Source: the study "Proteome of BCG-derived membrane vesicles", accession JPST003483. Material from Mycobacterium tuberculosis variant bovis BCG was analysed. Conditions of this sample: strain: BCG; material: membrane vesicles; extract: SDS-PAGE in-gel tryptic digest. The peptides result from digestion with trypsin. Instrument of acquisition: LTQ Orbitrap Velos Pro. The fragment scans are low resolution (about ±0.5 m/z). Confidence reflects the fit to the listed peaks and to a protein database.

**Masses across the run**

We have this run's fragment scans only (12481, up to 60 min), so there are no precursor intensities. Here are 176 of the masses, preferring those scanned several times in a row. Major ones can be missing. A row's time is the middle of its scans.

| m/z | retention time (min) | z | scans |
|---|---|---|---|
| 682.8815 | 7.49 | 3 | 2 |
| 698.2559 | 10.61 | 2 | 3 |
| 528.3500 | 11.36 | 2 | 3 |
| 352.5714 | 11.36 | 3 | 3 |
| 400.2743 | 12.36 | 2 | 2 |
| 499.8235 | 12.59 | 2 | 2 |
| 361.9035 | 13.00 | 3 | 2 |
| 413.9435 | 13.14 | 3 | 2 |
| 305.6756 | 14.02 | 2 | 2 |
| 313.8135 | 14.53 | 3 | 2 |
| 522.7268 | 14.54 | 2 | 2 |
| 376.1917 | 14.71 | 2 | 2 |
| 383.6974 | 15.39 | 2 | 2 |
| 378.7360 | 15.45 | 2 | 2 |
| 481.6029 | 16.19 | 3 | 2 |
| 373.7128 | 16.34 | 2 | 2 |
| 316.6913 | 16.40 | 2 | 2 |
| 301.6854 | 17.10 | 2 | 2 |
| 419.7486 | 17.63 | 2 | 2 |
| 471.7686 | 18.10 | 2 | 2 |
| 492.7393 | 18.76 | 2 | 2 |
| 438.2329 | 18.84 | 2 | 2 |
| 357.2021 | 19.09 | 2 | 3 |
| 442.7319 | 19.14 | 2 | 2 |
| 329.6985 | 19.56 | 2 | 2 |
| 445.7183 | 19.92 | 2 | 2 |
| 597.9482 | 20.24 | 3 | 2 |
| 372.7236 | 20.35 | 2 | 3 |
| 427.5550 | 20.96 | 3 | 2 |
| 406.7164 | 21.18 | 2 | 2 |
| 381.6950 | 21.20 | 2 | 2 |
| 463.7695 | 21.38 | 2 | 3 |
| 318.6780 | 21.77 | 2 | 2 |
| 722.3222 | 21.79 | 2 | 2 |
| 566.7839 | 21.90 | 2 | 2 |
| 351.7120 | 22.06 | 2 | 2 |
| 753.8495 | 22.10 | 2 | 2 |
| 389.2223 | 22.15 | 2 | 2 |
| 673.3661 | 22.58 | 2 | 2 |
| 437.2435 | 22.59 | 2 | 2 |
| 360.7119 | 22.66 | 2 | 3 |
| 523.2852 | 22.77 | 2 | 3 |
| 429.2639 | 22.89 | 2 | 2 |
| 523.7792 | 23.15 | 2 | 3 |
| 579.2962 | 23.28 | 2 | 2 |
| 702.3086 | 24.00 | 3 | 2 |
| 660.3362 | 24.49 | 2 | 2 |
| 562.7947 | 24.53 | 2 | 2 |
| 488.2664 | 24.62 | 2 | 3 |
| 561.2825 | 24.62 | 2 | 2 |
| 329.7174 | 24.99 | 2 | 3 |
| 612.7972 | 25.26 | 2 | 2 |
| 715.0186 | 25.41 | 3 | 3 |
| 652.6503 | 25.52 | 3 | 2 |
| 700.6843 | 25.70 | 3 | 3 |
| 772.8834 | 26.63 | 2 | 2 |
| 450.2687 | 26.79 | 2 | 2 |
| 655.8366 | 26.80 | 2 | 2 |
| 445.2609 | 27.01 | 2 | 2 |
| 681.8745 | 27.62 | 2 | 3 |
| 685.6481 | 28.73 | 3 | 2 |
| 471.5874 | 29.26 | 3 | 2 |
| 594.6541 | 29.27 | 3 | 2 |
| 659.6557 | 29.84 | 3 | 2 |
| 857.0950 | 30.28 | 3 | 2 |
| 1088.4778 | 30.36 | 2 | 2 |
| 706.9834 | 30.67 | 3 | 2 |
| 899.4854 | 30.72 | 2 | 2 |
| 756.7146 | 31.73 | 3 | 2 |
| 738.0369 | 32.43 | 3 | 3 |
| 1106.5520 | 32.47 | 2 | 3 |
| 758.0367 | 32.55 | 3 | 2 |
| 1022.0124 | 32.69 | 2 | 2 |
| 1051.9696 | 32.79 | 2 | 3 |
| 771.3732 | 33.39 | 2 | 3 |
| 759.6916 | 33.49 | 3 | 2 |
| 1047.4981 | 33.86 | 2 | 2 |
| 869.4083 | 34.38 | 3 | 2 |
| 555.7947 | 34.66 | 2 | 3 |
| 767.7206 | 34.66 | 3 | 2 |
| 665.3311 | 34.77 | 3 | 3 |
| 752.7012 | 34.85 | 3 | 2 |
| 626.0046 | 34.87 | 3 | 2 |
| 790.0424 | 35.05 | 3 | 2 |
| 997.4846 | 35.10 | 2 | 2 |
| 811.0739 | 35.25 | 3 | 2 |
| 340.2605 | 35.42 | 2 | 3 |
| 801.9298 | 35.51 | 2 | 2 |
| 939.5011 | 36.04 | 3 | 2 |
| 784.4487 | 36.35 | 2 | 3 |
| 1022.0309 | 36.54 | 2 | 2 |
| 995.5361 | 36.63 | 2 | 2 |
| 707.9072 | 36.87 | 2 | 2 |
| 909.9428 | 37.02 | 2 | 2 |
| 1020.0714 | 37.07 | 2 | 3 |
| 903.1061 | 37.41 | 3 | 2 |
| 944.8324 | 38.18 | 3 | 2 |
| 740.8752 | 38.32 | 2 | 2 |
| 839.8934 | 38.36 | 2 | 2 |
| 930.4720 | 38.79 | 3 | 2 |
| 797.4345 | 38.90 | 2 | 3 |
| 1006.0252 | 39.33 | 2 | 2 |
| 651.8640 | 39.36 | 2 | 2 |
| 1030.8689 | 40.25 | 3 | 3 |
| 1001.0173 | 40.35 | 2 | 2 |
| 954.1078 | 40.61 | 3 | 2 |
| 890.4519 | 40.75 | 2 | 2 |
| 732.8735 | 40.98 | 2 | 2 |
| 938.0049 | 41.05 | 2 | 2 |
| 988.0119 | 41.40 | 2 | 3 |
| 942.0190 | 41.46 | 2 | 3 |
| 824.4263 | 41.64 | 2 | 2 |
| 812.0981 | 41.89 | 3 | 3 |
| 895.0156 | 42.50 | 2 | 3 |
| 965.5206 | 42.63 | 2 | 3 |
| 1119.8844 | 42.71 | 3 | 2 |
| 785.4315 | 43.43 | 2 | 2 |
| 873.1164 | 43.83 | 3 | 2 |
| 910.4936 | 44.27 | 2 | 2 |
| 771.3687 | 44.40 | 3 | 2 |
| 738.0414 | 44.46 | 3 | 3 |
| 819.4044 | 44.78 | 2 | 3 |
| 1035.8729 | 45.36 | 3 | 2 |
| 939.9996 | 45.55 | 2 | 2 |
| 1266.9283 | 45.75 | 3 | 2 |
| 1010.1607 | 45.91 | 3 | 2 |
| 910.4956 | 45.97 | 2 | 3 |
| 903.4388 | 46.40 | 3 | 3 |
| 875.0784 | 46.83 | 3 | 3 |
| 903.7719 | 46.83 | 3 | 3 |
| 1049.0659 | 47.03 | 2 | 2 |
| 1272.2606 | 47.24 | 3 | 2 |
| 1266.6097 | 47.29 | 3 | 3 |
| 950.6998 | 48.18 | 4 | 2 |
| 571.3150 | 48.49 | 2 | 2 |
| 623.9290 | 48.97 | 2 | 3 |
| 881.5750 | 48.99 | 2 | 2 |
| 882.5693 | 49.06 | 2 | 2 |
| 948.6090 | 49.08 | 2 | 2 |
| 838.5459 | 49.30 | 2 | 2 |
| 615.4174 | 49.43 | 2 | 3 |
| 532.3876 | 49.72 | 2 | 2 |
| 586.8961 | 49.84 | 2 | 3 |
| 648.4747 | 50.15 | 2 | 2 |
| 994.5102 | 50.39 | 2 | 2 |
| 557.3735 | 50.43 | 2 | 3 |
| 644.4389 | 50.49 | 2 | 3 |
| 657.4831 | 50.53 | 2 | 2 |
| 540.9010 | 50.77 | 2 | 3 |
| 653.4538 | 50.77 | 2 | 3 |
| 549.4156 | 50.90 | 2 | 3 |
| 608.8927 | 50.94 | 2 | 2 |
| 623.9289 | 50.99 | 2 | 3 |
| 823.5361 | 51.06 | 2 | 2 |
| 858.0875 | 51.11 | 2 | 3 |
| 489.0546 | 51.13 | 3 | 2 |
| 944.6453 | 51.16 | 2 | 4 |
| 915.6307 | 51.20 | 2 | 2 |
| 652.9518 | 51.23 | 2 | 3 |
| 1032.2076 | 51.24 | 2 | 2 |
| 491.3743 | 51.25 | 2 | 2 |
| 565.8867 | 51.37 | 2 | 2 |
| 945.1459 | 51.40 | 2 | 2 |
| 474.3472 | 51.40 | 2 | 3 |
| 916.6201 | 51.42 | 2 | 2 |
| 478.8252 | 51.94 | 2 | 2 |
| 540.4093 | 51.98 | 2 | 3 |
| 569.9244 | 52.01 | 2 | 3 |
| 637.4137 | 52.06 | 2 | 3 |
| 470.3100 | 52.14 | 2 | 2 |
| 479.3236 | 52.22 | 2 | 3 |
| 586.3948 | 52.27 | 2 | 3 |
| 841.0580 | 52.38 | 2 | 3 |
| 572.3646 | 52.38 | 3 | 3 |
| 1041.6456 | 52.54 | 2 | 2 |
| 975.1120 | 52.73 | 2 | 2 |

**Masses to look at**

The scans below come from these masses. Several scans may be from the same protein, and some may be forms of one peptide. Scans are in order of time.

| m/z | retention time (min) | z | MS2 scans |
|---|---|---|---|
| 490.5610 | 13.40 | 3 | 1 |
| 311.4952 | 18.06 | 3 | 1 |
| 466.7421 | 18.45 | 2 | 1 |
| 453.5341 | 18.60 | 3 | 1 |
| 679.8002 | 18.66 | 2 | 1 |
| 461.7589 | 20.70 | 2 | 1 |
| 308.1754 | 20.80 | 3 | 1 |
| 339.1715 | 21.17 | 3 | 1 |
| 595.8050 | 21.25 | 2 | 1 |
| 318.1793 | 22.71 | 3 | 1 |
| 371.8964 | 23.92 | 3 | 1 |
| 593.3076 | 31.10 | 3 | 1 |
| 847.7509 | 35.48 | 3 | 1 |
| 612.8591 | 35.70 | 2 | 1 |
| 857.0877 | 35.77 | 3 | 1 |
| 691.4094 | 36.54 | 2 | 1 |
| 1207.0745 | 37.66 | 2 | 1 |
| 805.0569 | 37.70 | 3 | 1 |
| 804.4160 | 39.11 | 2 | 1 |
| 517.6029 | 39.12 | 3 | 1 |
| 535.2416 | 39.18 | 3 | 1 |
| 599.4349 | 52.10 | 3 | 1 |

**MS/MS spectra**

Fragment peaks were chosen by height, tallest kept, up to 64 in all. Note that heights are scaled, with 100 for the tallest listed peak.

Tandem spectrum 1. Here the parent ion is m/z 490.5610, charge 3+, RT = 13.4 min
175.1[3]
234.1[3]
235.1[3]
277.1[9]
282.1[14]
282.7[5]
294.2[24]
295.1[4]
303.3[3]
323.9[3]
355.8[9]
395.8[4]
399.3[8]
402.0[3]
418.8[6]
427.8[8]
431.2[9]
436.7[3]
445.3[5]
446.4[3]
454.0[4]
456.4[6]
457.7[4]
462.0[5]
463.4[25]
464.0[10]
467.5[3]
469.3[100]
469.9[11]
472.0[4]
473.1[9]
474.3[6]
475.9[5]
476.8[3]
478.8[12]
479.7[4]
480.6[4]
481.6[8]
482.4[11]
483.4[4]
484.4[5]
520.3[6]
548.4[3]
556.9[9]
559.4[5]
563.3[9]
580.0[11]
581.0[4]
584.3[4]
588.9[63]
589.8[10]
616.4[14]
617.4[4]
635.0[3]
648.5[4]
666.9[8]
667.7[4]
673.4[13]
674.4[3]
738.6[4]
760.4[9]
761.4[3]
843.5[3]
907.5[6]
Proposed sequence: HRPGDM(ox)SGGQQQR
Certainty: 0.99
Protein: Uncharacterized ABC transporter ATP-binding protein Rv2564 (Rv2564, P9WQI5)
Interpreted peaks: 588.9: y11++ | 294.2: b2 | 282.1: b5++ | 616.4: y5 | 673.4: y6 | 355.8: b6++ | 563.3: b5 | 760.4: y7 | 431.2: y3 | 277.1: b2-NH3 | 666.9: y12++ | 427.8: b8++ | 399.3: b7++ | 907.5: y8 | 520.3: b10++ | 456.4: b9++ | 559.4: y4 | 617.4: y5 iso1 | 584.3: b11++ | 648.5: b12++ | 303.3: y2 | 175.1: y1 | 761.4: y7 iso1 | 674.4: y6 iso1

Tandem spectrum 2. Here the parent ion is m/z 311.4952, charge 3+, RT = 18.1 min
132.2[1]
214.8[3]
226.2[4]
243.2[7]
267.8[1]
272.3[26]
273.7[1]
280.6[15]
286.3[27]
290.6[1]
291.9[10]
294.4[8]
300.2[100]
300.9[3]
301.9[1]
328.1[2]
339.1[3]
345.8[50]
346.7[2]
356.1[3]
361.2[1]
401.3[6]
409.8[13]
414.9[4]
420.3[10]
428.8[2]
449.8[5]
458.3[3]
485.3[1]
Proposed sequence: NQFDRPR
Certainty: 0.98
Protein: Bacterioferritin BfrB (bfrB, P9WNE5)
Interpreted peaks: 345.8: y5++ | 272.3: y2 or y4++ | 409.8: y6++ | 243.2: b2 | 226.2: b2-NH3 | 214.8: y3++

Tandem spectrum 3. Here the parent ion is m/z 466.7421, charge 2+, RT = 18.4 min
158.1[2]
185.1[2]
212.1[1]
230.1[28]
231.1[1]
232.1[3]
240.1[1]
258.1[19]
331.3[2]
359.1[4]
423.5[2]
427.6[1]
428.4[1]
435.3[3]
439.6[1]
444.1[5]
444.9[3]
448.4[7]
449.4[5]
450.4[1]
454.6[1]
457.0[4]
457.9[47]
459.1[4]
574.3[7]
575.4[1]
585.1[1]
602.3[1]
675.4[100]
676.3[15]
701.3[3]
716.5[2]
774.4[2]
Proposed sequence: (cam)-TVTDQVGR
Certainty: 0.85
Protein: Bacterioferritin BfrB (bfrB, P9WNE5)
Interpreted peaks: 675.4: y6 | 457.9: prec-H2O++ | 230.1: a2 | 258.1: b2 | 676.3: y6 iso1 | 359.1: b3 | 701.3: b6 | 232.1: y2 | 158.1: y1-NH3

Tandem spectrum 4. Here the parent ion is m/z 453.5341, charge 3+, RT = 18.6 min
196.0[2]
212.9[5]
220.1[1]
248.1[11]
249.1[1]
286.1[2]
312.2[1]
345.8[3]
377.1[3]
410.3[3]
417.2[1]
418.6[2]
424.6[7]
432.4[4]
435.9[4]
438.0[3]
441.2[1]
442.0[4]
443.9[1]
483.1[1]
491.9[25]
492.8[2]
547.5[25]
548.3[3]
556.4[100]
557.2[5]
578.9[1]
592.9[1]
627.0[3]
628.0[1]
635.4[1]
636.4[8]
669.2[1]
Proposed sequence: SC(cam)EYELQHHR
Certainty: 0.99
Protein: Alkylhydroperoxidase AhpD family core domain-containing protein (A4S10_00491, A0A045HTV1)
Interpreted peaks: 556.4: y8++ | 547.5: y8-H2O++ | 491.9: y7++ | 248.1: b2 | 636.4: y9++ | 424.6: y9+++ | 345.8: y5++ | 410.3: y6++ | 377.1: b3

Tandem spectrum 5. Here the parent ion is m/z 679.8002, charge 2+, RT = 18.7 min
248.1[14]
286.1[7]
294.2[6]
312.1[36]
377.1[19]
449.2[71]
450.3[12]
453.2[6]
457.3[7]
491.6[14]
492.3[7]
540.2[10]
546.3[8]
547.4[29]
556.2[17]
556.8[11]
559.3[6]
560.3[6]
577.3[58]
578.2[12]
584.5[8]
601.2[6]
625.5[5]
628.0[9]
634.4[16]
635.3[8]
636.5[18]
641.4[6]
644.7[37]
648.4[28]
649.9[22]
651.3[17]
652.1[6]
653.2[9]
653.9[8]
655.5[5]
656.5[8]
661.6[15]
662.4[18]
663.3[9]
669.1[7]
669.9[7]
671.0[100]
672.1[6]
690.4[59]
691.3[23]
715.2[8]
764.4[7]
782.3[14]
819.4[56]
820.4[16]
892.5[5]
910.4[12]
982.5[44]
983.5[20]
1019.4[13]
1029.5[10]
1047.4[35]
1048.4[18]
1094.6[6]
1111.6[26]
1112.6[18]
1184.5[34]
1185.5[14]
Same neutral mass as scan 4, in a different charge state and at about the same time. The peaks in common include that scan's b2, b3, y7++, y8++ and y9++.
Proposed sequence: SC(cam)EYELQHHR
Certainty: 0.99
Protein: Alkylhydroperoxidase AhpD family core domain-containing protein (A4S10_00491, A0A045HTV1)
Interpreted peaks: 671.0: prec-H2O++ | 449.2: y3 | 690.4: y5 | 577.3: y4 | 819.4: y6 | 982.5: y7 | 312.1: y2 | 1047.4: b8 | 1184.5: b9 | 547.4: y8-H2O++ | 1111.6: y8 | 691.3: y5 iso1 | 983.5: y7 iso1 | 377.1: b3 | 1048.4: b8 iso1 | 636.5: y9++ | 1112.6: y8 iso1 | 556.2: y8++ | 820.4: y6 iso1 | 248.1: b2 | 491.6: y7++ | 782.3: b6 | 1185.5: b9 iso1 | 1019.4: a8 | 450.3: y3 iso1 | 578.2: y4 iso1 | 910.4: b7 | 540.2: b4 | 669.1: b5 | 764.4: b6-H2O | 294.2: y2-H2O | 559.3: y4-H2O | 1094.6: y8-NH3 | 892.5: b7-H2O

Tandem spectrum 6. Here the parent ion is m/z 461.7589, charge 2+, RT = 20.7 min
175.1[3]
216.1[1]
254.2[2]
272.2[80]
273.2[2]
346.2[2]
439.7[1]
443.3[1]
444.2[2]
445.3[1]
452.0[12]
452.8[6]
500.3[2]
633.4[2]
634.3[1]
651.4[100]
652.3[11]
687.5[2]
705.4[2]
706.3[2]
Proposed sequence: LATHLDPR
Certainty: 0.90
Protein: Alkylhydroperoxidase AhpD family core domain-containing protein (A4S10_00491, A0A045HTV1)
Interpreted peaks: 651.4: b6 | 272.2: y2 | 652.3: b6 iso1 | 175.1: y1

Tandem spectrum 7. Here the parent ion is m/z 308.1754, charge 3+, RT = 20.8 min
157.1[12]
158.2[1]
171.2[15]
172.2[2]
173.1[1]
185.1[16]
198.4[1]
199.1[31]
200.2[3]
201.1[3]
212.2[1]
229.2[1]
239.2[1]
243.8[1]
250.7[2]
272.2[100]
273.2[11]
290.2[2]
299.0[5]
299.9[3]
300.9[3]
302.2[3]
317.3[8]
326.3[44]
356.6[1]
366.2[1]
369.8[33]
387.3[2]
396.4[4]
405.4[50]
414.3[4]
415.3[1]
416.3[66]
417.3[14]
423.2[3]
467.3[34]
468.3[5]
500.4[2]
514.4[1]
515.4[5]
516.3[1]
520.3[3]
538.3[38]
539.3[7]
Proposed sequence: LATHLDPR
Certainty: 0.98
Protein: Alkylhydroperoxidase AhpD family core domain-containing protein (A4S10_00491, A0A045HTV1)
Interpreted peaks: 272.2: y2 | 405.4: y7++ | 326.3: b6++ | 369.8: y6++ | 185.1: b2 | 157.1: a2 or y1-H2O | 423.2: b4 | 250.7: y4++

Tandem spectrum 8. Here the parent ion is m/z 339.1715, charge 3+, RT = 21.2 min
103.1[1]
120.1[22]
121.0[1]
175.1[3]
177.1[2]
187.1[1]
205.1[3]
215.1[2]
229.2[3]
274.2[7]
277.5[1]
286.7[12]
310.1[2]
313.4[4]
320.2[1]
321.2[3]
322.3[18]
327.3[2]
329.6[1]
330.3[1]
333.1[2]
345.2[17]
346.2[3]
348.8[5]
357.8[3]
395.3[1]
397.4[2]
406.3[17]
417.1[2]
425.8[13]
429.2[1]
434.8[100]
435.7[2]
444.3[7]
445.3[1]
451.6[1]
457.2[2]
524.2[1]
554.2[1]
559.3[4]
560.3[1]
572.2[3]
Proposed sequence: FGDHDVAVR
Certainty: 0.99
Protein: Putative zinc metalloprotease Rip2 (rip2, L0T550)
Interpreted peaks: 434.8: y8++ | 120.1: Imm-F | 345.2: y3 | 406.3: y7++ | 425.8: y8-H2O++ | 286.7: b5++ | 444.3: y4 | 274.2: y2 | 348.8: y6++ | 559.3: y5 | 229.2: b4++ | 572.2: b5 | 175.1: y1 | 205.1: b2 | 445.3: y4 iso1 | 560.3: y5 iso1

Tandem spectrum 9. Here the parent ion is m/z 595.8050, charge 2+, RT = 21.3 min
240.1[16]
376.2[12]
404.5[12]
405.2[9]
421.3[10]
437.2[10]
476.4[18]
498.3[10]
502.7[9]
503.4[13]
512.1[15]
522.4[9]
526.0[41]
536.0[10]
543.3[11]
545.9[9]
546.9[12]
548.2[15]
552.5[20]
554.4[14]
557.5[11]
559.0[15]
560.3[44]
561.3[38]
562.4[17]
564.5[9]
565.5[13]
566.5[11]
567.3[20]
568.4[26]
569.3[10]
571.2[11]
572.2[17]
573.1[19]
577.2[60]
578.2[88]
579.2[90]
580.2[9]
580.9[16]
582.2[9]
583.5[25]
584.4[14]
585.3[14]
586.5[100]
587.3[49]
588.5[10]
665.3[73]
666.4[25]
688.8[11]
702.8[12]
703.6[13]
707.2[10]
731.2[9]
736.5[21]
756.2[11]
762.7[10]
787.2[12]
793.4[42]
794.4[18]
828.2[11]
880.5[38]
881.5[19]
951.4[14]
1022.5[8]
Proposed sequence: APAASGAPHAAGGR
Certainty: 0.99
Protein: Bacterioferritin BfrB (bfrB, P9WNE5)
Interpreted peaks: 586.5: prec-H2O++ | 665.3: y7 | 560.3: y13++ | 793.4: y9 | 880.5: y10 | 568.4: y6 | 666.4: y7 iso1 | 736.5: y8 | 881.5: y10 iso1 | 476.4: y11++ | 794.4: y9 iso1 | 240.1: b3 | 951.4: y11 | 437.2: b6-H2O | 569.3: y6 iso1 | 1022.5: y12

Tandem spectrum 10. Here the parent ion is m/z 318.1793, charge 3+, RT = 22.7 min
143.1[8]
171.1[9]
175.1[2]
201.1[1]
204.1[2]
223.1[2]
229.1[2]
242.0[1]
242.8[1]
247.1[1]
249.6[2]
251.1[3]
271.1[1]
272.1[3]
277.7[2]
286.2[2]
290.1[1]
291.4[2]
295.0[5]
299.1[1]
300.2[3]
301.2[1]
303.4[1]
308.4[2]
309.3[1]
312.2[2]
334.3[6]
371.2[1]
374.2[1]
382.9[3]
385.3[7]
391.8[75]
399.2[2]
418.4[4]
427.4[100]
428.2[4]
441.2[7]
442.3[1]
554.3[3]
Proposed sequence: VADLIEHR
Certainty: 0.99
Protein: Uncharacterized ABC transporter ATP-binding protein Rv2564 (Rv2564, P9WQI5)
Interpreted peaks: 427.4: y7++ | 391.8: y6++ | 171.1: b2 | 143.1: a2 | 441.2: y3 | 334.3: y5++ | 554.3: y4 | 399.2: b4 | 442.3: y3 iso1

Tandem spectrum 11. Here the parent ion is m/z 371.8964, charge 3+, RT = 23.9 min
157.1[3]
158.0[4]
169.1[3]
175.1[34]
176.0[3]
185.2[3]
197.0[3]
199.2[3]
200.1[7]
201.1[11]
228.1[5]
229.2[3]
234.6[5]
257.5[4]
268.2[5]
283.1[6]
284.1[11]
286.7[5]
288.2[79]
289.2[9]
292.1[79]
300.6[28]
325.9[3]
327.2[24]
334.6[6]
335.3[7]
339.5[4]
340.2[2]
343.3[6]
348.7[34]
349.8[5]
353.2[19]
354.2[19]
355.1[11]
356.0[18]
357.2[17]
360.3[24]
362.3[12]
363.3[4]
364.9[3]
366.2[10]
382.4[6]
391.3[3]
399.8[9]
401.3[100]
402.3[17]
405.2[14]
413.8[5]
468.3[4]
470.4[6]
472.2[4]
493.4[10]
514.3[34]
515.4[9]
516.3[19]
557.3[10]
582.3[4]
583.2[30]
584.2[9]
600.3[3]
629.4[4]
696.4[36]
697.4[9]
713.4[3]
Proposed sequence: KRAEDLLIR
Certainty: 0.99
Protein: Uncharacterized ABC transporter ATP-binding protein Rv2564 (Rv2564, P9WQI5)
Interpreted peaks: 401.3: y3 | 288.2: y2 | 175.1: y1 | 514.3: y4 | 300.6: b5++ | 402.3: y3 iso1 | 405.2: b7-NH3++ or b7-H2O++ | 201.1: y3++ or b5+++ | 493.4: y8++ | 366.2: prec-H2O+++ | 515.4: y4 iso1 | 470.4: b8++ | 413.8: b7++ | 268.2: b2-NH3 | 629.4: y5 | 158.0: y1-NH3 | 582.3: b5-H2O | 157.1: y1-H2O | 713.4: b6 | 600.3: b5

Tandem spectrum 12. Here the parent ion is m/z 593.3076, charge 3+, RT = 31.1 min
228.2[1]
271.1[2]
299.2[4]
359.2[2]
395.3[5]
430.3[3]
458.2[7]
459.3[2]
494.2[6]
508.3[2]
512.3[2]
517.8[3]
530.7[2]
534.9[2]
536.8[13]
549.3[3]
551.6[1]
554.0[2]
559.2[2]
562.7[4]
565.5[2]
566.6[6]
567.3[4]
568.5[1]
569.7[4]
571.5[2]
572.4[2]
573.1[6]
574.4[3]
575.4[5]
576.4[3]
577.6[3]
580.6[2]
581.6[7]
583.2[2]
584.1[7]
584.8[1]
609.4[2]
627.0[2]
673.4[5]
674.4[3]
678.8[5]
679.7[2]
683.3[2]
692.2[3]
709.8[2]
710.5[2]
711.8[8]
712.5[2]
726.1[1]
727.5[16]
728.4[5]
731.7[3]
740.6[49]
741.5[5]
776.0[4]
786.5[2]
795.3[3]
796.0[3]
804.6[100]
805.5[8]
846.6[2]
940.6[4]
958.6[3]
Proposed sequence: AVGAPQM(ox)HLFTTLGYR
Certainty: 0.99
Protein: Alkylhydroperoxidase AhpD family core domain-containing protein (A4S10_00491, A0A045HTV1)
Interpreted peaks: 804.6: y14++ | 740.6: y12++ | 536.8: y14+++ | 395.3: y3 | 776.0: y13++ | 299.2: b4

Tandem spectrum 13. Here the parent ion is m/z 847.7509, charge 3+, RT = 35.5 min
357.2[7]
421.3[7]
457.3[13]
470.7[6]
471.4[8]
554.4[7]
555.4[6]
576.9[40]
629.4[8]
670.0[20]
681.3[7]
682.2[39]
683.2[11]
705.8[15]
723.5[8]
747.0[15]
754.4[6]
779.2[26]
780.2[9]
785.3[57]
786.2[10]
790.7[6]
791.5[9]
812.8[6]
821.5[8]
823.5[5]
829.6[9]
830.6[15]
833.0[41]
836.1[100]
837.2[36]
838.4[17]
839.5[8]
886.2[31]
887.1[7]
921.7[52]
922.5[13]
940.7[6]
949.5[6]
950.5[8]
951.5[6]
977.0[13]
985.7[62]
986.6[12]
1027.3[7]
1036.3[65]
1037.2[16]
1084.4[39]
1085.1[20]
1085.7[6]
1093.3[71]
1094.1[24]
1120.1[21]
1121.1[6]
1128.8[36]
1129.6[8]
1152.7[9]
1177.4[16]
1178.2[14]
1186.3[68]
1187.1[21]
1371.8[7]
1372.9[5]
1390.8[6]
Proposed sequence: GLDANTQATIFAWPDVPDGDGPRK
Certainty: 0.99
Protein: Alkylhydroperoxidase AhpD family core domain-containing protein (A4S10_00491, A0A045HTV1)
Interpreted peaks: 1093.3: y20++ | 1186.3: y22++ | 1036.3: y19++ | 985.7: y18++ or b19++ | 921.7: y17++ | 576.9: y11++ | 1128.8: y21++ | 886.2: y16++ | 779.2: y14++ | 670.0: y12++ | 705.8: y13++ | 457.3: y4 | 1152.7: y11 | 791.5: y22+++ | 629.4: y6 | 357.2: b4 | 421.3: y8++ | 754.4: b8-NH3 | 940.7: y9 | 823.5: y8-H2O

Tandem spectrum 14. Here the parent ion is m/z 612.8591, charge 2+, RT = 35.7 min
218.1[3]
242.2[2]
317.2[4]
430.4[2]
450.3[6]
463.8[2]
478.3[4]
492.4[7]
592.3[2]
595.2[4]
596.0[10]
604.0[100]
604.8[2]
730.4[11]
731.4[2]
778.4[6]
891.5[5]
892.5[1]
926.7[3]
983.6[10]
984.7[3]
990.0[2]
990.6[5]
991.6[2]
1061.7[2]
Proposed sequence: QLGPVNWLVAK
Certainty: 0.99
Protein: Alkylhydroperoxidase AhpD family core domain-containing protein (A4S10_00491, A0A045HTV1)
Interpreted peaks: 604.0: prec-H2O++ | 730.4: y6 | 983.6: y9 | 492.4: y9++ | 778.4: b7-NH3 | 891.5: b8-NH3 | 990.6: b9-NH3 | 317.2: y3 | 478.3: b5-NH3 | 984.7: y9 iso1 | 218.1: y2 | 926.7: y8 | 430.4: y4 | 731.4: y6 iso1 | 592.3: b6-NH3 | 1061.7: b10-NH3 | 242.2: b2 | 991.6: b9-NH3 iso1 | 892.5: b8-NH3 iso1

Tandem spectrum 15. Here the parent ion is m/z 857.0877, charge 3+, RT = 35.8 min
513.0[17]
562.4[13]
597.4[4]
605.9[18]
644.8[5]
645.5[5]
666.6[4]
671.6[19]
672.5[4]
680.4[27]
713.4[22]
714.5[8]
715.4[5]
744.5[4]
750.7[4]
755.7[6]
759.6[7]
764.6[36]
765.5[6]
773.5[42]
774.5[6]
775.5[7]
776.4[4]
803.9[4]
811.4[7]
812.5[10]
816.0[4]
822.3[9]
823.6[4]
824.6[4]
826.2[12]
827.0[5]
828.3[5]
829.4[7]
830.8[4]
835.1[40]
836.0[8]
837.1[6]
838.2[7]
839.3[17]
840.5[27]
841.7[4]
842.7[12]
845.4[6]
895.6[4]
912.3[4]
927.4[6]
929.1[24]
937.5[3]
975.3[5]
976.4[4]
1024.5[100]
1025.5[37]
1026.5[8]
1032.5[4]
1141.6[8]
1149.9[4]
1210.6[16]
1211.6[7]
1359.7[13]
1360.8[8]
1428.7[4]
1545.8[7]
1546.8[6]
Proposed sequence: RGLDANTQATIFAWPDVPDGDGPR
Certainty: 0.90
Protein: Alkylhydroperoxidase AhpD family core domain-containing protein (A4S10_00491, A0A045HTV1)
Interpreted peaks: 1024.5: y10 | 773.5: b14++ | 1025.5: y10 iso1 | 764.6: b14-H2O++ | 680.4: b13++ | 929.1: b17++ | 713.4: y7 | 671.6: b13-H2O++ | 605.9: y11++ | 839.3: b8-NH3 | 513.0: y10++ | 1210.6: y11 | 562.4: b11-H2O++ | 1359.7: b13 | 812.5: y8 | 822.3: b15++ or y15++ | 1141.6: b11 | 714.5: y7 iso1 | 1360.8: b13 iso1 | 1545.8: b14 | 1211.6: y11 iso1 | 1546.8: b14 iso1 | 1428.7: y13

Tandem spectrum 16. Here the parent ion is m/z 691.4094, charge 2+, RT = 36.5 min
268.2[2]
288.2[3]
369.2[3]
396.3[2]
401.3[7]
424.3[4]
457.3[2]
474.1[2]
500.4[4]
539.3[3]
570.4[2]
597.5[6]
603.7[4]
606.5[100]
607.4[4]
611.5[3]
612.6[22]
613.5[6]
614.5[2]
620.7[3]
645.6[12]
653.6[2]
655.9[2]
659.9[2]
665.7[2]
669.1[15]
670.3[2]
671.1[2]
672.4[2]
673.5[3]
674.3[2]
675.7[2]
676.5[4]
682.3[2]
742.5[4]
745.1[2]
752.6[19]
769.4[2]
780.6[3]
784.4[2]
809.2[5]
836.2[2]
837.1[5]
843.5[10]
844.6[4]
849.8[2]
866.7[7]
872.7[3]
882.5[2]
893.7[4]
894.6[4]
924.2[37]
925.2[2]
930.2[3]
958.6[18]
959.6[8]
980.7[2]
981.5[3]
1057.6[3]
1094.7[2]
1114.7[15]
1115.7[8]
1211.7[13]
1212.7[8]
Proposed sequence: (cam)-LPGVDTELVILR
Certainty: 0.85
Protein: Alkylhydroperoxidase AhpD family core domain-containing protein (A4S10_00491, A0A045HTV1)
Interpreted peaks: 606.5: y11++ | 958.6: y8 | 1114.7: y10 | 1211.7: y11 | 843.5: y7 | 959.6: y8 iso1 | 1115.7: y10 iso1 | 1212.7: y11 iso1 | 401.3: y3 | 613.5: y5 | 500.4: y4 | 424.3: b4 | 742.5: y6 | 844.6: y7 iso1 | 539.3: b5 | 981.5: b9 | 288.2: y2 | 1057.6: y9 | 882.5: b8 | 396.3: a4 | 614.5: y5 iso1 | 769.4: b7 | 268.2: b2

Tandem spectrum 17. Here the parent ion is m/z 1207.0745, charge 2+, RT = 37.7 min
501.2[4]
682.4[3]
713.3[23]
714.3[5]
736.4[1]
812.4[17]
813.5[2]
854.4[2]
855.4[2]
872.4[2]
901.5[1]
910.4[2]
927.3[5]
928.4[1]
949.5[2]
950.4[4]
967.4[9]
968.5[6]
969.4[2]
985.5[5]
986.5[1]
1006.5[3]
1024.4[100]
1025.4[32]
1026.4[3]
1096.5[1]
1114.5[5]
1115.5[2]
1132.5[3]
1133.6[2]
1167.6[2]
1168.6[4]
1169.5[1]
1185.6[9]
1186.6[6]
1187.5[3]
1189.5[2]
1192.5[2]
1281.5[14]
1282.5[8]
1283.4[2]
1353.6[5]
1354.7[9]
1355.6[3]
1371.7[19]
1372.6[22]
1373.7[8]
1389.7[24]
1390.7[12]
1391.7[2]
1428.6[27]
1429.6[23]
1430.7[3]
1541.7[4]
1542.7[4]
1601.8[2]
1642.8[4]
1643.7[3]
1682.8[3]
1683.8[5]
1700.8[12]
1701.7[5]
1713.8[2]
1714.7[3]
Against scan 13, the neutral mass is about 128.10 Da lighter. Shifted by that mass: scan 13's y6 to 501.2 (y5 here), y9 to 812.4 (y8 here), y11 to 1024.4 (y10 here).
Proposed sequence: GLDANTQATIFAWPDVPDGDGPR
Certainty: 0.90
Protein: Alkylhydroperoxidase AhpD family core domain-containing protein (A4S10_00491, A0A045HTV1)
Interpreted peaks: 1024.4: y10 | 1025.4: y10 iso1 | 1428.6: y13 | 1389.7: b13 | 713.3: y7 | 1429.6: y13 iso1 | 1372.6: b13-NH3 | 1371.7: b13-H2O | 812.4: y8 | 1281.5: y12 | 1390.7: b13 iso1 | 1700.8: b16 | 967.4: b10-H2O | 1185.6: b12-H2O | 1373.7: b13-NH3 iso1 | 1282.5: y12 iso1 | 985.5: b10 | 927.3: y9 | 1701.7: b16 iso1 | 1683.8: b16-NH3 | 1114.5: b11-H2O | 714.3: y7 iso1 | 1541.7: y14 | 501.2: y5 | 1642.8: y15 | 1542.7: y14 iso1 | 1643.7: y15 iso1 | 1132.5: b11 | 1682.8: b16-H2O | 1006.5: y10-H2O | 682.4: b7-H2O | 813.5: y8 iso1 | 1601.8: b15 | 855.4: b9-NH3 | 1713.8: y16 | 1133.6: b11 iso1 | 854.4: b9-H2O | 1192.5: y11-H2O | 910.4: y9-NH3 | 872.4: b9 | 928.4: y9 iso1 | 986.5: b10 iso1

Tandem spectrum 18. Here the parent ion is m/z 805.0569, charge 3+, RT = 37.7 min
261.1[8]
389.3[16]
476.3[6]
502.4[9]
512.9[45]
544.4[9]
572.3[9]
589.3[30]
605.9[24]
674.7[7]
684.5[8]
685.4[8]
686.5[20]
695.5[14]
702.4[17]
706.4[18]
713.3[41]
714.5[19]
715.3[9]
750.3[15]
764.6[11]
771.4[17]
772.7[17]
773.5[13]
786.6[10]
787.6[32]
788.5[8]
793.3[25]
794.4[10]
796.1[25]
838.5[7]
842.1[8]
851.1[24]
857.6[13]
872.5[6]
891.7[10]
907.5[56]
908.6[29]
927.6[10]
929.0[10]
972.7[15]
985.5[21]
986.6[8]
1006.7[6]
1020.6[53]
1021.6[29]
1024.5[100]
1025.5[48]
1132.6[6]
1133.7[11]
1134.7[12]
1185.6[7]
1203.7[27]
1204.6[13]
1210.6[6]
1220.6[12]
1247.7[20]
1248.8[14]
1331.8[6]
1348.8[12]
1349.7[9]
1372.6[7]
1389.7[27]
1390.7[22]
Same neutral mass as scan 17, at another charge and at about the same time. Shared peaks include scan 17's b9, b11, b13, y7, y9 and y10.
Proposed sequence: GLDANTQATIFAWPDVPDGDGPR
Certainty: 0.90
Protein: Alkylhydroperoxidase AhpD family core domain-containing protein (A4S10_00491, A0A045HTV1)
Interpreted peaks: 1024.5: y10 | 1025.5: y10 iso1 | 512.9: y10++ | 713.3: y7 | 1203.7: b12 | 1389.7: b13 | 605.9: y11++ | 851.1: b16++ | 1390.7: b13 iso1 | 985.5: b10 or b19++ | 686.5: b13-H2O++ | 771.4: b8 or y14++ | 695.5: b13++ | 857.6: y16++ | 1204.6: b12 iso1 | 927.6: y9 | 572.3: b6 | 842.1: b16-H2O++ | 1372.6: b13-NH3 | 1185.6: b12-H2O | 872.5: b9 | 1210.6: y11 | 1132.6: b11

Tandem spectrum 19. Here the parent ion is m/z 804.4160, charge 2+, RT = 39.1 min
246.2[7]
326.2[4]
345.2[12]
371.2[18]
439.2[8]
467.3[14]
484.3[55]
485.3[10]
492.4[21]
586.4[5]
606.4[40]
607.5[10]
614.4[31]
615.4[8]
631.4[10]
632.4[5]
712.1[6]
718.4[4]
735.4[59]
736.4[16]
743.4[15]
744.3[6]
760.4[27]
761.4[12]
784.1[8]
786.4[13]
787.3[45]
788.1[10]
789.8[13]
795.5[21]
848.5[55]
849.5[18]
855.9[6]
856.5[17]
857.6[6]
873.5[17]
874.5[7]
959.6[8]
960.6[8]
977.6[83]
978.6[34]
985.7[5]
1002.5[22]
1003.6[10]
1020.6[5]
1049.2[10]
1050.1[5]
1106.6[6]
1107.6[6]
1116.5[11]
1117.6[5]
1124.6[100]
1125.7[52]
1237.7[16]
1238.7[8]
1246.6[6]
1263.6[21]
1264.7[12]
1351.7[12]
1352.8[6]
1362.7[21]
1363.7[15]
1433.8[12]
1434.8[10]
Proposed sequence: (cam)-AGANLFELENFVAR
Certainty: 0.65
Protein: Bacterioferritin BfrB (bfrB, P9WNE5), if the peptide is right
Interpreted peaks: 1124.6: y9 | 977.6: y8 | 735.4: y6 | 848.5: y7 | 484.3: b5 | 1125.7: y9 iso1 | 606.4: y5 | 978.6: y8 iso1 | 614.4: b6-NH3 | 760.4: b7 | 1002.5: b9 | 1263.6: b11 | 492.4: y4 | 795.5: prec-H2O++ | 1362.7: b12 | 371.2: b4 | 849.5: y7 iso1 | 873.5: b8 | 856.5: b8-NH3 | 736.4: y6 iso1 | 1237.7: y10 | 743.4: b7-NH3 | 1363.7: b12 iso1 | 467.3: b5-NH3 | 1264.7: b11 iso1 | 761.4: b7 iso1 | 345.2: y3 | 1351.7: y11 | 1433.8: b13 | 1116.5: b10 | 607.5: y5 iso1 | 631.4: b6 | 485.3: b5 iso1 | 1003.6: b9 iso1 | 1434.8: b13 iso1 | 615.4: b6-NH3 iso1 | 1238.7: y10 iso1 | 959.6: y8-H2O | 874.5: b8 iso1 | 246.2: y2 | 1246.6: b11-NH3 | 1352.8: y11 iso1 | 1106.6: y9-H2O | 857.6: b8-NH3 iso1 | 744.3: b7-NH3 iso1 | 712.1: y12++ | 632.4: b6 iso1 | 1117.6: b10 iso1 | 718.4: y6-NH3

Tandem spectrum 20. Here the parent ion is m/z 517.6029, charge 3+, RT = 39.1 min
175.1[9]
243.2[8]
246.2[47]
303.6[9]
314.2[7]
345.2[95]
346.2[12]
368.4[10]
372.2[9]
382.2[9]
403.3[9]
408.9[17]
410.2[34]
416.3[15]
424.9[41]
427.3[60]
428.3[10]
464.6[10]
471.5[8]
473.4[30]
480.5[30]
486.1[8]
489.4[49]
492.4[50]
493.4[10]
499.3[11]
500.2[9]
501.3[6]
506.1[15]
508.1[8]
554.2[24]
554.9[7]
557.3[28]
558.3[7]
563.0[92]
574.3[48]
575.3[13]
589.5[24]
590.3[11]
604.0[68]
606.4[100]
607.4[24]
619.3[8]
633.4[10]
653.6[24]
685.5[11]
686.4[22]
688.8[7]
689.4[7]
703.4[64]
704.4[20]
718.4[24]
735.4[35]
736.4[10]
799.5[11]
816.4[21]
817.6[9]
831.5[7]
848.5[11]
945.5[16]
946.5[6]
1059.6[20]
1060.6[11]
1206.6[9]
Proposed sequence: AGANLFELENFVAR
Certainty: 0.99
Protein: Bacterioferritin BfrB (bfrB, P9WNE5)
Interpreted peaks: 606.4: y5 | 345.2: y3 | 563.0: y9++ | 604.0: b11++ | 703.4: b7 | 427.3: b5 | 492.4: y4 | 489.4: y8++ | 574.3: b6 | 246.2: y2 | 424.9: y7++ | 735.4: y6 | 410.2: b5-NH3 | 473.4: b9++ | 557.3: b6-NH3 | 653.6: b12++ | 607.4: y5 iso1 | 718.4: y6-NH3 | 686.4: b7-NH3 | 816.4: b8 | 704.4: b7 iso1 | 1059.6: b10 | 408.9: b8++ | 945.5: b9 | 575.3: b6 iso1 | 848.5: y7 | 1060.6: b10 iso1 | 368.4: y6++ | 736.4: y6 iso1 | 493.4: y4 iso1 | 428.3: b5 iso1 | 817.6: b8 iso1 | 175.1: y1 | 1206.6: b11 | 619.3: y10++ | 688.8: b13++ | 314.2: b4 | 831.5: y7-NH3 | 558.3: b6-NH3 iso1 | 946.5: b9 iso1

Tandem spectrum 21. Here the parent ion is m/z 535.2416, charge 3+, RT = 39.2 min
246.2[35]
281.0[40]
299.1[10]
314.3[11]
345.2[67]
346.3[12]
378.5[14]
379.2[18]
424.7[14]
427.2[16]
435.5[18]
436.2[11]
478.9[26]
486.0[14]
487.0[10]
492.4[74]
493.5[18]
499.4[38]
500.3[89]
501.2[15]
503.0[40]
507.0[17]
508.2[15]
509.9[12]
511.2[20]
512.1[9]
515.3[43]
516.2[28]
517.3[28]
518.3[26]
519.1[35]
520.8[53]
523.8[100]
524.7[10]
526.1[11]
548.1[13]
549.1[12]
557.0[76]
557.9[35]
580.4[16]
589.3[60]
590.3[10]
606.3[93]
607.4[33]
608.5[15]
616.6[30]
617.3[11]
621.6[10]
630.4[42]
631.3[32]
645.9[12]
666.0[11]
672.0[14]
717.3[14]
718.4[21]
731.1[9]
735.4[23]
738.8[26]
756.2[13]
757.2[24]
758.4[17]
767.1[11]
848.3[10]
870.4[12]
Compared with scan 20, the neutral mass is about 52.92 Da heavier. The peaks in common include scan 20's b4, b5, y2, y3, y4, y5, y6 and y7++. Shifted by that mass, divided by the ion's charge: that scan's b7 to 756.2, b8++ to 435.5, b11++ to 630.4, y9++ to 589.3, y10++ to 645.9.
Proposed sequence: AGANLFELENFVAR with an iron(III) ion in place of three protons (+52.911 Da); the site is not settled
Certainty: 0.90
Protein: Bacterioferritin BfrB (bfrB, P9WNE5)
Interpreted peaks: 606.3: y5 | 557.0: b10++ | 492.4: y4 | 345.2: y3 | 589.3: y9++ | 630.4: b11++ | 246.2: y2 | 607.4: y5 iso1 | 735.4: y6 | 493.5: y4 iso1 | 435.5: b8++ | 427.2: b5 | 717.3: y6-H2O | 424.7: y7++ | 756.2: b7 | 645.9: y10++ | 767.1: y13++ | 314.3: b4

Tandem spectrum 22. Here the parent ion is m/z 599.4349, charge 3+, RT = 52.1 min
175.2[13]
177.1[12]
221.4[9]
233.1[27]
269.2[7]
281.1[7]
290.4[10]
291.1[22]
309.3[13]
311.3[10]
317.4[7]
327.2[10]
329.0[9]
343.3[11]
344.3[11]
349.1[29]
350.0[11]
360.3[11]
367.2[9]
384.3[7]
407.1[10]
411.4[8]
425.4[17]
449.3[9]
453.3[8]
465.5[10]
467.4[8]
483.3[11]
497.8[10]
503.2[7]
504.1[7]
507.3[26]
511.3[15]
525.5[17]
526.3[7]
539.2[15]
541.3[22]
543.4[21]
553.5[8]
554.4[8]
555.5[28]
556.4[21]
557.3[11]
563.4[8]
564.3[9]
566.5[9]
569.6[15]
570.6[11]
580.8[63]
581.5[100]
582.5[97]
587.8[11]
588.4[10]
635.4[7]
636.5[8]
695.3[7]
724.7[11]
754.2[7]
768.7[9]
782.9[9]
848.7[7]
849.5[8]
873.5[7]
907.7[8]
Proposed sequence: no peptide assigned

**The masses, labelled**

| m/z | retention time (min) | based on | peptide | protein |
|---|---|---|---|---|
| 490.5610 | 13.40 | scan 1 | HRPGDM(ox)SGGQQQR | Rv2564 |
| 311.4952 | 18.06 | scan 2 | NQFDRPR | bfrB |
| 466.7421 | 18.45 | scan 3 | (cam)-TVTDQVGR | bfrB |
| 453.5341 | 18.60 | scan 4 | SC(cam)EYELQHHR | Alkylhydroperoxidase AhpD family core domain-containing protein (A0A045HTV1) |
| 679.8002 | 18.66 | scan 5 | SC(cam)EYELQHHR | Alkylhydroperoxidase AhpD family core domain-containing protein (A0A045HTV1) |
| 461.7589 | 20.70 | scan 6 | LATHLDPR | Alkylhydroperoxidase AhpD family core domain-containing protein (A0A045HTV1) |
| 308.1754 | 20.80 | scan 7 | LATHLDPR | Alkylhydroperoxidase AhpD family core domain-containing protein (A0A045HTV1) |
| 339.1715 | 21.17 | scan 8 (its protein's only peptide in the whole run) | FGDHDVAVR | rip2 (rests on one peptide) |
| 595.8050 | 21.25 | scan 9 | APAASGAPHAAGGR | bfrB |
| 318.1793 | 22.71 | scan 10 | VADLIEHR | Rv2564 |
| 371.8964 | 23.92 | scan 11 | KRAEDLLIR | Rv2564 |
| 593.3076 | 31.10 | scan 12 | AVGAPQM(ox)HLFTTLGYR | Alkylhydroperoxidase AhpD family core domain-containing protein (A0A045HTV1) |
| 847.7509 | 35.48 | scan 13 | GLDANTQATIFAWPDVPDGDGPRK | Alkylhydroperoxidase AhpD family core domain-containing protein (A0A045HTV1) |
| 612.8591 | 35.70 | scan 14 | QLGPVNWLVAK | Alkylhydroperoxidase AhpD family core domain-containing protein (A0A045HTV1) |
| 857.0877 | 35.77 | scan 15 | RGLDANTQATIFAWPDVPDGDGPR | Alkylhydroperoxidase AhpD family core domain-containing protein (A0A045HTV1) |
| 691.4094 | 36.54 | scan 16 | (cam)-LPGVDTELVILR | Alkylhydroperoxidase AhpD family core domain-containing protein (A0A045HTV1) |
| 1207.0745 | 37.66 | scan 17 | GLDANTQATIFAWPDVPDGDGPR | Alkylhydroperoxidase AhpD family core domain-containing protein (A0A045HTV1) |
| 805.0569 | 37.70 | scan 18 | GLDANTQATIFAWPDVPDGDGPR | Alkylhydroperoxidase AhpD family core domain-containing protein (A0A045HTV1) |
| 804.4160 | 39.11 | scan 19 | (cam)-AGANLFELENFVAR (uncertain) | bfrB, if the peptide is right |
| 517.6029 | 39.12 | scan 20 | AGANLFELENFVAR | bfrB |
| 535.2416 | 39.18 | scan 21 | AGANLFELENFVAR and an iron(III) ion in place of three protons (+52.911 Da), position not fixed by the fragments | bfrB |
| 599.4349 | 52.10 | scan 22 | unknown | - |

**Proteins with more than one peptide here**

- Scans 1, 10 and 11: 3 peptides of Uncharacterized ABC transporter ATP-binding protein Rv2564 (Rv2564, P9WQI5). These scans cover residues 122-130, 139-151 and 318-325 of its 330 residues.
- Scans 2, 3, 9, 20 and 21: 4 peptides of Bacterioferritin BfrB (bfrB, P9WNE5). These scans cover residues 83-89, 101-108, 149-162 and 167-180 of its 181 residues. Scan 19 may belong here too.
- Scans 4, 5, 6, 7, 12, 13, 14, 15, 16, 17 and 18: 8 peptides of Alkylhydroperoxidase AhpD family core domain-containing protein (A4S10_00491, A0A045HTV1). These scans cover residues 18-28, 33-48, 67-78, 84-93, 99-123 and 153-160 of its 190 residues.